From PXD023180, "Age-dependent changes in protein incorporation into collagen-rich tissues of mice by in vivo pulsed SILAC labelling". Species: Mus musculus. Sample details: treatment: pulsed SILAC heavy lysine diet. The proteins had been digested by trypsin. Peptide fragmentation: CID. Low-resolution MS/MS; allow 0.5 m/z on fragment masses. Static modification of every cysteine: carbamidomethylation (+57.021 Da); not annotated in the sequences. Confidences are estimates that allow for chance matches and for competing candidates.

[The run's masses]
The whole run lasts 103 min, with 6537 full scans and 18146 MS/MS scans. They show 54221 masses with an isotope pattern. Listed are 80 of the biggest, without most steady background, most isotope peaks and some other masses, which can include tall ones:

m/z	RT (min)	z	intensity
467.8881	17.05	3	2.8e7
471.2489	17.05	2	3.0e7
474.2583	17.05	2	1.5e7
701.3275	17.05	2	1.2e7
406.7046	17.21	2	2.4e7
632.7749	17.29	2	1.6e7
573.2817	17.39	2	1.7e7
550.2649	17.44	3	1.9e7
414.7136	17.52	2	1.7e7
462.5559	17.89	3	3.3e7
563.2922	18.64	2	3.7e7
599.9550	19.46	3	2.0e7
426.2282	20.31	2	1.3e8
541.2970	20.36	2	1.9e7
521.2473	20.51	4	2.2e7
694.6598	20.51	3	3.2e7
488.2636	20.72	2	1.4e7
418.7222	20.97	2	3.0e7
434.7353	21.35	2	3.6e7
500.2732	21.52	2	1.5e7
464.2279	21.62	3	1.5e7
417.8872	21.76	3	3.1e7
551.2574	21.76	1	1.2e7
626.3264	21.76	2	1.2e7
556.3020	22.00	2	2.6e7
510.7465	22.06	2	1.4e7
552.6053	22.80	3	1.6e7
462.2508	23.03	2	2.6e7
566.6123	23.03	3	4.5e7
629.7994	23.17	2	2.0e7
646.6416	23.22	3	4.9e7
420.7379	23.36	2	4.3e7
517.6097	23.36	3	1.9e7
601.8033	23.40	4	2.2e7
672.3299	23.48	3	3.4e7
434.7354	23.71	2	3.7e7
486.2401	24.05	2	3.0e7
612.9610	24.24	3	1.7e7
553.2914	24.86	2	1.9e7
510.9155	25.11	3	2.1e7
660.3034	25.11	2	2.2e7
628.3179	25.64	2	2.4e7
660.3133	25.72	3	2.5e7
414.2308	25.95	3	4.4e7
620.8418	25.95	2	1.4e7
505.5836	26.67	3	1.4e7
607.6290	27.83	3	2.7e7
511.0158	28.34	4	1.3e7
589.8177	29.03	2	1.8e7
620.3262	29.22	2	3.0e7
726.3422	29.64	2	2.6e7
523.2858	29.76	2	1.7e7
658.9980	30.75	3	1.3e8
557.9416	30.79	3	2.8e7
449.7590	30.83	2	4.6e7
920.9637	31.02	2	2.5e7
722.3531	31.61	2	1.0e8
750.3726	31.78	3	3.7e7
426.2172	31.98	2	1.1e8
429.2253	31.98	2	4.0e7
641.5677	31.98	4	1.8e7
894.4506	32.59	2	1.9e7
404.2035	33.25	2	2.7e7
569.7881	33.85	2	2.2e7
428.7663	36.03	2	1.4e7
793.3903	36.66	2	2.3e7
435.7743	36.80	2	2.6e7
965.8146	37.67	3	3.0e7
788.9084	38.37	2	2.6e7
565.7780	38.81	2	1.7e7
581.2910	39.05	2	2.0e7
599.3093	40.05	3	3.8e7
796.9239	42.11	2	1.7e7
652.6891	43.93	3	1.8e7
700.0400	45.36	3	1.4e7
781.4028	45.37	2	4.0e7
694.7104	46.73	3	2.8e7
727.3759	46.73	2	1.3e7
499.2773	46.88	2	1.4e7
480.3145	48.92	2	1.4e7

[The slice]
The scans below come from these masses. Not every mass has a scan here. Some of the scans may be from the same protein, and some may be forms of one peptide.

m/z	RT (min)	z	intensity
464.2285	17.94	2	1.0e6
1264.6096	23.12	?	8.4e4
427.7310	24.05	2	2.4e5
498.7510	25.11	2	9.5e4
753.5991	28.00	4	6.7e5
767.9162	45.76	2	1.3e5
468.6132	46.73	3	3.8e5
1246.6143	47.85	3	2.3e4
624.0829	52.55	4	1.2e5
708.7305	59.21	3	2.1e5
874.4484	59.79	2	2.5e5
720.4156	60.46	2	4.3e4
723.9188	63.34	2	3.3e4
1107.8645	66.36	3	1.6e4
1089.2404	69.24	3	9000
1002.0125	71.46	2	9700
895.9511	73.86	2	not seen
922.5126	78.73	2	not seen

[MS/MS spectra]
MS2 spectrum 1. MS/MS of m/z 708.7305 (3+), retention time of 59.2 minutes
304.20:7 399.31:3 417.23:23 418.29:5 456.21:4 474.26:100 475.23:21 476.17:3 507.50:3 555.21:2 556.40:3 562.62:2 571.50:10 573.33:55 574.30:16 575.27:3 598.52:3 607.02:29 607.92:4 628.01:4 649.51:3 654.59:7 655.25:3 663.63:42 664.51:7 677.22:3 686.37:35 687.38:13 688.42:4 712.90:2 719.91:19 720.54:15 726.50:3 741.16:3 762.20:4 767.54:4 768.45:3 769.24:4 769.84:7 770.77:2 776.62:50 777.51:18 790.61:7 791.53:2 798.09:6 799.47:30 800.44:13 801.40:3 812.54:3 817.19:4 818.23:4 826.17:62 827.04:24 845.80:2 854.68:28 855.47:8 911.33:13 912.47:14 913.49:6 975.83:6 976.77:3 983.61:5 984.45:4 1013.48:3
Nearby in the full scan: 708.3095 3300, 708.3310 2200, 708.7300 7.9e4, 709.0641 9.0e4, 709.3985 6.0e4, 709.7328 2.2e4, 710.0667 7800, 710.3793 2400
Sequence: ASEELRQAGAQALILVGLER, 99%
From: Collagen alpha-3(VI) chain (Col6a3, E9PWQ3)
Peaks accounted for:
304.20 y2
417.23 y3
418.29 y3 isotope
456.21 y4-H2O
474.26 y4
475.23 y4 isotope
571.50 b11^2+
573.33 y5
574.30 y5 isotope
607.02 b12^2+
663.63 b13^2+
686.37 y6 or b6
719.91 y14^2+ or b14^2+
776.62 b15^2+
798.09 y15^2+
799.47 y7
800.44 y7 isotope
826.17 b16^2+
854.68 y16^2+ or b17^2+
911.33 b18^2+
912.47 y8
913.49 y8 isotope
1013.48 b10

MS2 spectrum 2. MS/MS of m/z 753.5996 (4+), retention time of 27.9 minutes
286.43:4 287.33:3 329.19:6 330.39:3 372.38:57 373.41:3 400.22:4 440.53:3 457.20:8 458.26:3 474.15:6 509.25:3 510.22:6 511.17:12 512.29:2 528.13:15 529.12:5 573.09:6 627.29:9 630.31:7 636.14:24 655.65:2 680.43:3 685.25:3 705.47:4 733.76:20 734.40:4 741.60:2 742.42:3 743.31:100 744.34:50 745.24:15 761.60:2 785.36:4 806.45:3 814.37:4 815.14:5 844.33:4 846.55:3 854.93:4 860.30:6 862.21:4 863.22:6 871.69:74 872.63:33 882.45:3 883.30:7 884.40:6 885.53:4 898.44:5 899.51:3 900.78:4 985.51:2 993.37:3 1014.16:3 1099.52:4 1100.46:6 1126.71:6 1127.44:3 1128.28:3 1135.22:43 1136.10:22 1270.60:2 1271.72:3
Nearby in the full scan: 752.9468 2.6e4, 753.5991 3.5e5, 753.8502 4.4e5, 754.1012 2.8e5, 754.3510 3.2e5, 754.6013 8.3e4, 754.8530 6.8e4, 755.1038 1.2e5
Sequence: no reliable match

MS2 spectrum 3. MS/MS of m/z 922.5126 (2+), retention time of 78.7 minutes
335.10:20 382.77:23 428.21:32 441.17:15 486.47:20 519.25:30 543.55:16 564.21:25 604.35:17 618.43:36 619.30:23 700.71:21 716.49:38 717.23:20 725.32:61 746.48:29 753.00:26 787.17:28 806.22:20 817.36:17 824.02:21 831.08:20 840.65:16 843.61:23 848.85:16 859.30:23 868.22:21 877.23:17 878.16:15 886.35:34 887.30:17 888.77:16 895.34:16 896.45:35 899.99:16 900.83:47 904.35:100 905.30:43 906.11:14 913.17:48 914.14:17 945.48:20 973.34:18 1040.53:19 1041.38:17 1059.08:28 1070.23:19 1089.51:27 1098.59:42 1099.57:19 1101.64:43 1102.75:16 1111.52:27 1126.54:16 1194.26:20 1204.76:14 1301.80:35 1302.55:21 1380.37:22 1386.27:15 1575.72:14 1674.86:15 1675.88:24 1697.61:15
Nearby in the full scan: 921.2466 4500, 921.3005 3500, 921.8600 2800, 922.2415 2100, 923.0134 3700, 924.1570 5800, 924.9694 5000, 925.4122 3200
Sequence: no reliable match

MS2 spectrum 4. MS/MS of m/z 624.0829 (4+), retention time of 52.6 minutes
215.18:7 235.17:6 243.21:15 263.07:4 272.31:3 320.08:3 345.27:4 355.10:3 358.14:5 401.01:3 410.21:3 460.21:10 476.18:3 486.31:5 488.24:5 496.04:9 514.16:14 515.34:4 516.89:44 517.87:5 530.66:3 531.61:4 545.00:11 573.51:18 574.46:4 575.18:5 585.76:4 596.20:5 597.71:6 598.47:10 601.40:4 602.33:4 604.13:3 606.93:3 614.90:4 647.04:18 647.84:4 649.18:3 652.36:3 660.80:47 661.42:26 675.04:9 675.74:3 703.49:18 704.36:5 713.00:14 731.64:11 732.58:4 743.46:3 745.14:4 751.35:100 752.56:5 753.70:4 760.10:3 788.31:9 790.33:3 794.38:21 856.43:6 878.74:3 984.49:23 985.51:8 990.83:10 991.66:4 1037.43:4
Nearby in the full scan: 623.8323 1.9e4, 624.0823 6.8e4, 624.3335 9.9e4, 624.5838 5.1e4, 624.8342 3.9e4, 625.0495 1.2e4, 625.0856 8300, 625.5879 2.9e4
Sequence: IEDGVPQHLVLFLGGKSQDDVAR, 99%
From: Collagen alpha-3(VI) chain (Col6a3, E9PWQ3)
Peaks accounted for:
215.18 a2
243.21 b2
345.27 y3
358.14 b3
460.21 y4
514.16 b5
515.34 b5 isotope
516.89 y10^2+
545.00 b10^2+
573.51 y11^2+
575.18 y5
601.40 b11^2+
647.04 y12^2+
660.80 y18^3+
675.04 b12^2+
703.49 y6 or y13^2+
713.00 y20^3+
731.64 b13^2+
751.35 y21^3+
760.10 b14^2+
788.31 b15^2+ or y22-H2O^3+
790.33 y7
794.38 y22^3+
990.83 y18^2+

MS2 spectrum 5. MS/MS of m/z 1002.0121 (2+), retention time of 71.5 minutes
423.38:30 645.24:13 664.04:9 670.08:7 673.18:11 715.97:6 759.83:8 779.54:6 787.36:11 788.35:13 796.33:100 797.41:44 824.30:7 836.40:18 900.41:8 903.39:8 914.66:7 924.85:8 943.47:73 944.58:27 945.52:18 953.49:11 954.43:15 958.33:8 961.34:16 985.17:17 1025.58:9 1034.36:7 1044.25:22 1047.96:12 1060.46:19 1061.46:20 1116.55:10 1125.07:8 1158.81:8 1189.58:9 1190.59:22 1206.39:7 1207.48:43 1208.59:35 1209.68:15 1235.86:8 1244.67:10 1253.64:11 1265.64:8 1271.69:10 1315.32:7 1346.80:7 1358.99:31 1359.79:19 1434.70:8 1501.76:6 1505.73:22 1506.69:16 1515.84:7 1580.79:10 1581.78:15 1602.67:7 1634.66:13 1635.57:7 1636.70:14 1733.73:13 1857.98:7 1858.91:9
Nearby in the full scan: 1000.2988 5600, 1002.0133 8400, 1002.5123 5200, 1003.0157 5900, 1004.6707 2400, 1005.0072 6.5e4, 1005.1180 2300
Sequence: IGVVQ(+0.98)FSNDVFPEFYLK, 98%
From: Collagen alpha-3(VI) chain (Col6a3, E9PWQ3)
Peaks accounted for:
423.38 y3
645.24 b6
796.33 y6
797.41 y6 isotope
943.47 y7
944.58 y7 isotope
961.34 b9
1060.46 b10
1189.58 b11-H2O
1190.59 b11-NH3
1207.48 b11
1208.59 b11 isotope
1253.64 y10-H2O
1271.69 y10
1505.73 y12
1506.69 y12 isotope
1580.79 b14
1634.66 y13
1635.57 y13 isotope
1733.73 y14

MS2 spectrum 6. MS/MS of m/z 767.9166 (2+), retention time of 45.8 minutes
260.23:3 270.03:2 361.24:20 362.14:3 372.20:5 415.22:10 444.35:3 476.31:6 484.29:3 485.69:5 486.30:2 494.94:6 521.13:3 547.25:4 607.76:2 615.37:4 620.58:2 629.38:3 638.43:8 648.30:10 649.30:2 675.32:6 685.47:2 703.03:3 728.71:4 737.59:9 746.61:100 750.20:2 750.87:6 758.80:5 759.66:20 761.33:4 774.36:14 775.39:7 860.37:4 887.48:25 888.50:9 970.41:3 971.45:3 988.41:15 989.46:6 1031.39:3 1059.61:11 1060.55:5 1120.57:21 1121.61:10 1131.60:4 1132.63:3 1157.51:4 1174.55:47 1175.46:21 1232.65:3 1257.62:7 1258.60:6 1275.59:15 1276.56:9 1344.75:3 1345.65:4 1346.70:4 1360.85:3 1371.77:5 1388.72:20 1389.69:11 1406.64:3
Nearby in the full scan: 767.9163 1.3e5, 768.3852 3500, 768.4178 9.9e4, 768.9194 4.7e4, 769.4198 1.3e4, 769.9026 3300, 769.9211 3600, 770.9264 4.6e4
Sequence: (+43.01)-SQRPYVLTADTLK, 85%
From: Collagen alpha-3(VI) chain (Col6a3, E9PWQ3)
Peaks accounted for:
260.23 y2
361.24 y3
362.14 y3 isotope
415.22 b3
476.31 y4
484.29 a4
547.25 y5
638.43 b11^2+
648.30 y6
649.30 y6 isotope
675.32 b5
703.03 y12^2+
759.66 precursor-NH3^2+
761.33 y7
774.36 b6
775.39 b6 isotope
887.48 b7
888.50 b7 isotope
970.41 b8-H2O
988.41 b8
989.46 b8 isotope
1059.61 b9
1060.55 b9 isotope
1120.57 y10
1121.61 y10 isotope
1157.51 b10-NH3
1174.55 b10
1175.46 b10 isotope
1257.62 b11-H2O
1275.59 b11
1276.56 b11 isotope
1371.77 b12-NH3
1388.72 b12
1389.69 b12 isotope

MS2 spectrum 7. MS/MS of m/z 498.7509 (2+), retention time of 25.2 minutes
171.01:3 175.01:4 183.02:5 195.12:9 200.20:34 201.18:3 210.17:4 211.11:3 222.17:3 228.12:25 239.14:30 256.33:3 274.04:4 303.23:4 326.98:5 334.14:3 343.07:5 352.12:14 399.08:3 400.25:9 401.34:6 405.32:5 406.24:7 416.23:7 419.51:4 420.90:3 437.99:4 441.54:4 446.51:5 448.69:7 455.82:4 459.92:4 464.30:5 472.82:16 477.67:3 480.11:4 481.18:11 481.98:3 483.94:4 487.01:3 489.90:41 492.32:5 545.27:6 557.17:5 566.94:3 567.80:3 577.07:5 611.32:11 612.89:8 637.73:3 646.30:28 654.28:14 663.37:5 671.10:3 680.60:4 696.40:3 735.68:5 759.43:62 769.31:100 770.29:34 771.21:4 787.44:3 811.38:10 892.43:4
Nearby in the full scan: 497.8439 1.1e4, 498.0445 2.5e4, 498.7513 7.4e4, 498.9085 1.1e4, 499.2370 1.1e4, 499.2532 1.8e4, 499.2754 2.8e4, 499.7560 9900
Sequence: NIDSEEVGK(+6.02), 99%
From: Collagen alpha-3(VI) chain (Col6a3, E9PWQ3)
Peaks accounted for:
200.20 a2
228.12 b2
343.07 b3
489.90 precursor-H2O^2+
654.28 y6
769.31 y7
770.29 y7 isotope
787.44 b7

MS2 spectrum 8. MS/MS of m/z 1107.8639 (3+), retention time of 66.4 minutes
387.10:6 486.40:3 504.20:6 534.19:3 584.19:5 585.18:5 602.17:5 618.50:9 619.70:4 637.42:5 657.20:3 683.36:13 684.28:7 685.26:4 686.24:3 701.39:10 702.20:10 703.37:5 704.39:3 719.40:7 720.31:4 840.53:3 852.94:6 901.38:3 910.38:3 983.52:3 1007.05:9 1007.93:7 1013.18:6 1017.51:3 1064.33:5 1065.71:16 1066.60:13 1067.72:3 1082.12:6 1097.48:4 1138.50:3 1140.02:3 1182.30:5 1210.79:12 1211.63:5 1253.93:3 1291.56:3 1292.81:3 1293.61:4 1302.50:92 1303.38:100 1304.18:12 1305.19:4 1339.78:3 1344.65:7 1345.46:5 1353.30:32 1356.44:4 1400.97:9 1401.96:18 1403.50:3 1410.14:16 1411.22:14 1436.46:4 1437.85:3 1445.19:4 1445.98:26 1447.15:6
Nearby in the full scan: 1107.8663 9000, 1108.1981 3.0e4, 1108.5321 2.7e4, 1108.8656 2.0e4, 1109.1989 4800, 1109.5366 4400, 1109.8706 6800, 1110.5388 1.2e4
Sequence: VSVM(+15.99)ANTPSGPVEAFDFAEYQPELFEKFR, 90%
From: Collagen alpha-3(VI) chain (Col6a3, E9PWQ3)
Peaks accounted for:
486.40 b5-H2O
504.20 b5
618.50 b6
701.39 b7-H2O
719.40 b7
720.31 b7 isotope
1007.05 y26-H2O^3+
1065.71 y8
1066.60 y8 isotope
1253.93 y21^2+
1302.50 y22^2+
1400.97 y24-H2O^2+
1410.14 y24^2+
1445.19 y25^2+

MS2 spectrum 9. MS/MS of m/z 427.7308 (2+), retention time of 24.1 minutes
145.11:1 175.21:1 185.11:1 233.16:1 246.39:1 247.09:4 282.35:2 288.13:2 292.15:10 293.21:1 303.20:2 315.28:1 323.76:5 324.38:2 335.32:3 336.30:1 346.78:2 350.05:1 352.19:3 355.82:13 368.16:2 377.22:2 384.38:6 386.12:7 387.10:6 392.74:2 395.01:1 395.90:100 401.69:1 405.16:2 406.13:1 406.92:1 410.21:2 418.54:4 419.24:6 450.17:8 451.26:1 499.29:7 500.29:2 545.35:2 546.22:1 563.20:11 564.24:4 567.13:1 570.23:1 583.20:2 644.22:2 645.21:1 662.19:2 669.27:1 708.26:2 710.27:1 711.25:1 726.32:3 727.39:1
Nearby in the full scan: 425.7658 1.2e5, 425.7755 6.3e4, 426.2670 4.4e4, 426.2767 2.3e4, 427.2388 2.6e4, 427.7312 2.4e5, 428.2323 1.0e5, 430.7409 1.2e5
Sequence: SGFLM(+15.99)RK, 99%
From: Collagen alpha-3(VI) chain (Col6a3, E9PWQ3)
Peaks accounted for:
292.15 b3
303.20 y2
355.82 y5^2+
384.38 y6^2+
405.16 b4
450.17 y3
451.26 y3 isotope
563.20 y4
564.24 y4 isotope

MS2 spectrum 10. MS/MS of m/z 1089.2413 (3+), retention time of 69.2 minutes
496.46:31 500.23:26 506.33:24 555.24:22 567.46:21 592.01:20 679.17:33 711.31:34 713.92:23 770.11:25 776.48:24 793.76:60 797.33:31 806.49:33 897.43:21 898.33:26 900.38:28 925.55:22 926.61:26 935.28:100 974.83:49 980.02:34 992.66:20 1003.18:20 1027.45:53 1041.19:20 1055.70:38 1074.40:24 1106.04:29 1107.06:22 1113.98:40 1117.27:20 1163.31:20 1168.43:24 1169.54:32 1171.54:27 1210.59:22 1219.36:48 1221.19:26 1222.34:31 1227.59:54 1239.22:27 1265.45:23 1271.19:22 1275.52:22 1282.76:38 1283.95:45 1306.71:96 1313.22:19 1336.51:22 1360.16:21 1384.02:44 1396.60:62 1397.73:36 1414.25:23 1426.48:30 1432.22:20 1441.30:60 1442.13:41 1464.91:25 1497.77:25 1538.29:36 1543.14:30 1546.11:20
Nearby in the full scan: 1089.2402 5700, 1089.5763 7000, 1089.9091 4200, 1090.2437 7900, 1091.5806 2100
Sequence: SALLDSIQNLQVALTSKQQSLETAM(+15.99)SFVAR, 90%
From: Collagen alpha-3(VI) chain (Col6a3, E9PWQ3)
Peaks accounted for:
500.23 b5
797.33 y7
806.49 y14^2+
898.33 y8
900.38 y16^2+
992.66 y18^2+
1027.45 y9
1055.70 b10
1106.04 y20^2+
1210.59 y11-NH3 or y22-H2O^2+
1227.59 y11
1282.76 b12
1283.95 y23^2+
1384.02 y25^2+
1432.22 y26-H2O^2+
1441.30 y26^2+
1497.77 y27^2+

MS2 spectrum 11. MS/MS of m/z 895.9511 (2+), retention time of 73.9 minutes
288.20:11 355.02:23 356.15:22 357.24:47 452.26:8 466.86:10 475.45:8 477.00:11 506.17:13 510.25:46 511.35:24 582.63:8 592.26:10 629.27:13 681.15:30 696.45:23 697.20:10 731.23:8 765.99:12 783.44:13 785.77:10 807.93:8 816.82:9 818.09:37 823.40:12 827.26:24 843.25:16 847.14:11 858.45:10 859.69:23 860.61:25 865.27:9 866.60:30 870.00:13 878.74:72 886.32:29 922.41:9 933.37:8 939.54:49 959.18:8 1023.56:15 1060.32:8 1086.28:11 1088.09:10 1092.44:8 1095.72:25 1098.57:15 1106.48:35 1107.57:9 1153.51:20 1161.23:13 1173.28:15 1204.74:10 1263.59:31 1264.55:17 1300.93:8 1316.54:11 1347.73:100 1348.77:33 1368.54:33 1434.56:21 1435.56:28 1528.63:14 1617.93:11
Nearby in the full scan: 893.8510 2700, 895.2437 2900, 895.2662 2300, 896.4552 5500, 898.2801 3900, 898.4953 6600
Sequence: (+43.01)-ISLSPEYVYSVSTFR, 90%
From: Collagen alpha-3(VI) chain (Col6a3, E9PWQ3)
Peaks accounted for:
357.24 b3
510.25 y4
592.26 y5-NH3
696.45 y6
818.09 y14^2+
859.69 y7
1095.72 b9
1263.59 b11-H2O
1264.55 b11-H2O isotope
1347.73 y11
1348.77 y11 isotope
1368.54 b12
1434.56 y12

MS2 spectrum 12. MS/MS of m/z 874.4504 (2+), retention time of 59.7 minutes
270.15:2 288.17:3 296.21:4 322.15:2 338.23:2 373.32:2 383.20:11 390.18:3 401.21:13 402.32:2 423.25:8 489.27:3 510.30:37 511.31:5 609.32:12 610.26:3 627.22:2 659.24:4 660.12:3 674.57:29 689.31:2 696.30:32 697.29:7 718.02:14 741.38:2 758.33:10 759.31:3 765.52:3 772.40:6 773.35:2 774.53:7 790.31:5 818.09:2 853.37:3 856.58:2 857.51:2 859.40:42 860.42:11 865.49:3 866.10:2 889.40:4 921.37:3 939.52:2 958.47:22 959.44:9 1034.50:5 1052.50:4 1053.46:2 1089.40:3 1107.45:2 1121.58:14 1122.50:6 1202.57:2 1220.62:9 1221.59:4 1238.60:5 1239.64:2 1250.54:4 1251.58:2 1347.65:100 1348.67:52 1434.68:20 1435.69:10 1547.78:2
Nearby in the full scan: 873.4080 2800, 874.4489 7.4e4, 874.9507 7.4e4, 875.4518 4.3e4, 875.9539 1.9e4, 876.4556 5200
Relative to scan 11, this peptide measures about 43.00 Da lighter. Shared peaks include that scan's y4, y6, y7, y11 and y12. Shifted by that mass: that scan's b9 to 1052.50.
Sequence: ISLSPEYVYSVSTFR, 99%
From: Collagen alpha-3(VI) chain (Col6a3, E9PWQ3)
Peaks accounted for:
296.21 b3-H2O
322.15 y2
373.32 a4
383.20 b4-H2O
401.21 b4
402.32 b4 isotope
423.25 y3
510.30 y4
511.31 y4 isotope
609.32 y5 or b6-H2O
627.22 b6
674.57 y11^2+
696.30 y6
697.29 y6 isotope
718.02 y12^2+
772.40 b7-H2O
773.35 b7-H2O isotope
774.53 y13^2+
790.31 b7
859.40 y7
860.42 y7 isotope
865.49 precursor-H2O^2+
889.40 b8
958.47 y8
959.44 y8 isotope
1034.50 b9-H2O
1052.50 b9
1053.46 b9 isotope
1121.58 y9
1122.50 y9 isotope
1220.62 b11-H2O
1238.60 b11
1239.64 b11 isotope
1250.54 y10
1251.58 y10 isotope
1347.65 y11
1348.67 y11 isotope
1434.68 y12
1435.69 y12 isotope
1547.78 y13

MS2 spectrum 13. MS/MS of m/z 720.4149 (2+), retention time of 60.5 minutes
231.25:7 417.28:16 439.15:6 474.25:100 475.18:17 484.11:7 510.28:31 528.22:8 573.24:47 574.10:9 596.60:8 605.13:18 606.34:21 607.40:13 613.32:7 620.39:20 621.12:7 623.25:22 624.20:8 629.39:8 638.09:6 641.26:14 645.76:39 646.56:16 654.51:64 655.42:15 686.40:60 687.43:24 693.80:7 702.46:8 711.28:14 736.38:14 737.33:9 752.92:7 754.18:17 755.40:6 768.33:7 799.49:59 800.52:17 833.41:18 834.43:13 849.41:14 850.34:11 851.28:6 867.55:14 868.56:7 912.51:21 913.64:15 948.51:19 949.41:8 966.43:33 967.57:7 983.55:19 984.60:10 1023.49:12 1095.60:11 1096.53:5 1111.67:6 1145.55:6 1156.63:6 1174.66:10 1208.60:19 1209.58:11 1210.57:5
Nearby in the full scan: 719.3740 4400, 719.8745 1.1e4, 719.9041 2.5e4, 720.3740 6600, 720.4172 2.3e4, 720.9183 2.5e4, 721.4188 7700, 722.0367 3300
Compared with scan 1, this peptide measures about 684.35 Da lighter. Shared peaks include scan 1's y3, y4, y5, y7 and y8.
Sequence: Q(+0.98)AGAQALILVGLER, 95%
From: Collagen alpha-3(VI) chain (Col6a3, E9PWQ3)
Peaks accounted for:
417.28 y3
439.15 b5-H2O
474.25 y4
475.18 y4 isotope
510.28 b6-H2O
528.22 b6
573.24 y5
574.10 y5 isotope
613.32 a7
620.39 y12^2+
623.25 b7-H2O
641.26 b7
686.40 y6
687.43 y6 isotope
711.28 precursor-H2O^2+
736.38 b8-H2O
754.18 b8
799.49 y7
800.52 y7 isotope
849.41 b9-H2O
867.55 b9
868.56 b9 isotope
912.51 y8
913.64 y8 isotope
948.51 b10-H2O
966.43 b10
967.57 b10 isotope
983.55 y9
984.60 y9 isotope
1023.49 b11
1111.67 y10

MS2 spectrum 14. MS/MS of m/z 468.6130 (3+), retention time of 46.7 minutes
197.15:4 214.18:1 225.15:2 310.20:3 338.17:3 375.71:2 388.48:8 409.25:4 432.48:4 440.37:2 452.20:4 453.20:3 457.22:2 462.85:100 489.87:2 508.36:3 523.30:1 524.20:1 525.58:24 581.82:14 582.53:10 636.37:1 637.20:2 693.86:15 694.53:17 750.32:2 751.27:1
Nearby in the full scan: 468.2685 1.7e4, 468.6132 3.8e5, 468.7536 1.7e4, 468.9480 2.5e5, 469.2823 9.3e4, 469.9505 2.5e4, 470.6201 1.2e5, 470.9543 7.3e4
Sequence: QIIDAINKVVYK, 99%
From: Collagen alpha-3(VI) chain (Col6a3, E9PWQ3)
Peaks accounted for:
225.15 b2-NH3
310.20 y2
338.17 b3-NH3
388.48 y10^3+
409.25 y3
432.48 y7^2+
452.20 b4-H2O
462.85 precursor-H2O^3+
508.36 y4
525.58 y9^2+
581.82 y10^2+

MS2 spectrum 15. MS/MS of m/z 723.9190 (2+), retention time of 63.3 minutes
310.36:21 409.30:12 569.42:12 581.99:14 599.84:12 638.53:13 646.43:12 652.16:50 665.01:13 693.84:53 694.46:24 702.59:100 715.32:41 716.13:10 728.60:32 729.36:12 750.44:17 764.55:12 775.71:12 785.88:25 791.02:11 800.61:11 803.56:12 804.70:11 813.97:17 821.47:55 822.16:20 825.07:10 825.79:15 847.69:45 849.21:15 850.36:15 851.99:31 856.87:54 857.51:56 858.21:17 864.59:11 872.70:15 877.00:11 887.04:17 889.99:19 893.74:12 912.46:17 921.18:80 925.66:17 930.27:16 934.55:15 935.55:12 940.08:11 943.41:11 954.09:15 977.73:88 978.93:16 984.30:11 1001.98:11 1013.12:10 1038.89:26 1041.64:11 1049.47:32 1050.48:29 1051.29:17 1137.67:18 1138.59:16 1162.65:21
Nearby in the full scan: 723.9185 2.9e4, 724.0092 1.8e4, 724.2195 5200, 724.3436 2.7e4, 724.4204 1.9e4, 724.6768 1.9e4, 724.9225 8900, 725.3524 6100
Relative to scan 14, the neutral mass is about 43.01 Da heavier. Recurring here: that scan's y2, y3 and y10^2+.
Sequence: (+43.01)-QIIDAINKVVYK, 80%; else (+43.01)-QIIDIANKVVYK, 5%
The peaks leave doubt about the order of one residue pair.
From: Collagen alpha-3(VI) chain (Col6a3, E9PWQ3), if the peptide is right
Peaks accounted for (top candidate):
310.36 y2
409.30 y3
581.99 y10^2+
638.53 y11^2+
715.32 precursor-H2O^2+
750.44 y6
934.55 y8
1049.47 y9
1137.67 b10
1162.65 y10

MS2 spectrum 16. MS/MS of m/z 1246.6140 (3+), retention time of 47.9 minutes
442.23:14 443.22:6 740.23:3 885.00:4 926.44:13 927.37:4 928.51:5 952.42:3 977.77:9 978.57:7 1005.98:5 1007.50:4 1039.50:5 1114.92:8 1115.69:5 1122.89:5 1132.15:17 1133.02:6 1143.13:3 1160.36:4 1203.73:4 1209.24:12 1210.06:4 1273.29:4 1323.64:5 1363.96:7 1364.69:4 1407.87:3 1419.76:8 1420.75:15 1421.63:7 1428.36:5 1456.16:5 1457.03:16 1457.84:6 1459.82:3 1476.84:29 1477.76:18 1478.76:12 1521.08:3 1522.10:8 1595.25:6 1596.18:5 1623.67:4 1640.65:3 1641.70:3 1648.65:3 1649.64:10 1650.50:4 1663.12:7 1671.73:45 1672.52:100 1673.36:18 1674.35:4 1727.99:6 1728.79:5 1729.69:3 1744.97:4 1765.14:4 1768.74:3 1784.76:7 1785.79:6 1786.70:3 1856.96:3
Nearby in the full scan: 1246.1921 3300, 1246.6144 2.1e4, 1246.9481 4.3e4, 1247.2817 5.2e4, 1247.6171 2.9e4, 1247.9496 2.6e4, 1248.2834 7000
Sequence: GGPGQPGFEGEQGTRGSQGPP(+15.99)GPIGPP(+15.99)GLIGEQGIP(+15.99)GPR, 30%
From: Collagen alpha-3(VI) chain (Col6a3, E9PWQ3), if the peptide is right
Peaks accounted for:
442.23 y4
443.22 y4 isotope
926.44 y9
927.37 y9 isotope
977.77 y20^2+
1005.98 y21^2+
1039.50 y10
1114.92 y34^3+
1419.76 y14
1456.16 y30^2+
1459.82 y15-NH3
1476.84 y15
1477.76 y15 isotope
1671.73 y34^2+
1784.76 b19
1785.79 b19 isotope
1856.96 y19

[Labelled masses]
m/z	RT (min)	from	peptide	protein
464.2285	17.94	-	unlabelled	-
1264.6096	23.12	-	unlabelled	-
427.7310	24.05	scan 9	SGFLM(+15.99)RK	Col6a3
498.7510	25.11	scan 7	NIDSEEVGK(+6.02)	Col6a3
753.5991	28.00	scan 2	unlabelled	-
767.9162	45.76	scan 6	(+43.01)-SQRPYVLTADTLK	Col6a3
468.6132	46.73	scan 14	QIIDAINKVVYK	Col6a3
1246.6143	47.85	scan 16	GGPGQPGFEGEQGTRGSQGPP(+15.99)GPIGPP(+15.99)GLIGEQGIP(+15.99)GPR (only a guess)	Col6a3, if the peptide is right
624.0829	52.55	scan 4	IEDGVPQHLVLFLGGKSQDDVAR	Col6a3
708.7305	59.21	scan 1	ASEELRQAGAQALILVGLER	Col6a3
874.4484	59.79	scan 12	ISLSPEYVYSVSTFR	Col6a3
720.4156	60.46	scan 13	Q(+0.98)AGAQALILVGLER	Col6a3
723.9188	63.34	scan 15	(+43.01)-QIIDAINKVVYK (uncertain)	Col6a3, if the peptide is right
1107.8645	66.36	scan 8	VSVM(+15.99)ANTPSGPVEAFDFAEYQPELFEKFR	Col6a3
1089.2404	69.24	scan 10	SALLDSIQNLQVALTSKQQSLETAM(+15.99)SFVAR	Col6a3
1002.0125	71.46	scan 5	IGVVQ(+0.98)FSNDVFPEFYLK	Col6a3
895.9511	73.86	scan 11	(+43.01)-ISLSPEYVYSVSTFR	Col6a3
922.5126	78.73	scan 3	unlabelled	-

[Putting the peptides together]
- Scans 1, 4, 5, 6, 7, 8, 9, 10, 11, 12, 13 and 14: 11 peptides of Collagen alpha-3(VI) chain (Col6a3, E9PWQ3). These scans cover residues 1378-1392, 1472-1488, 1533-1555, 1698-1709, 1777-1785, 1884-1912, 1916-1928, 1962-1981, 2464-2493 and 2501-2507 of its 3284 residues. Scans 15 and 16 may belong here too.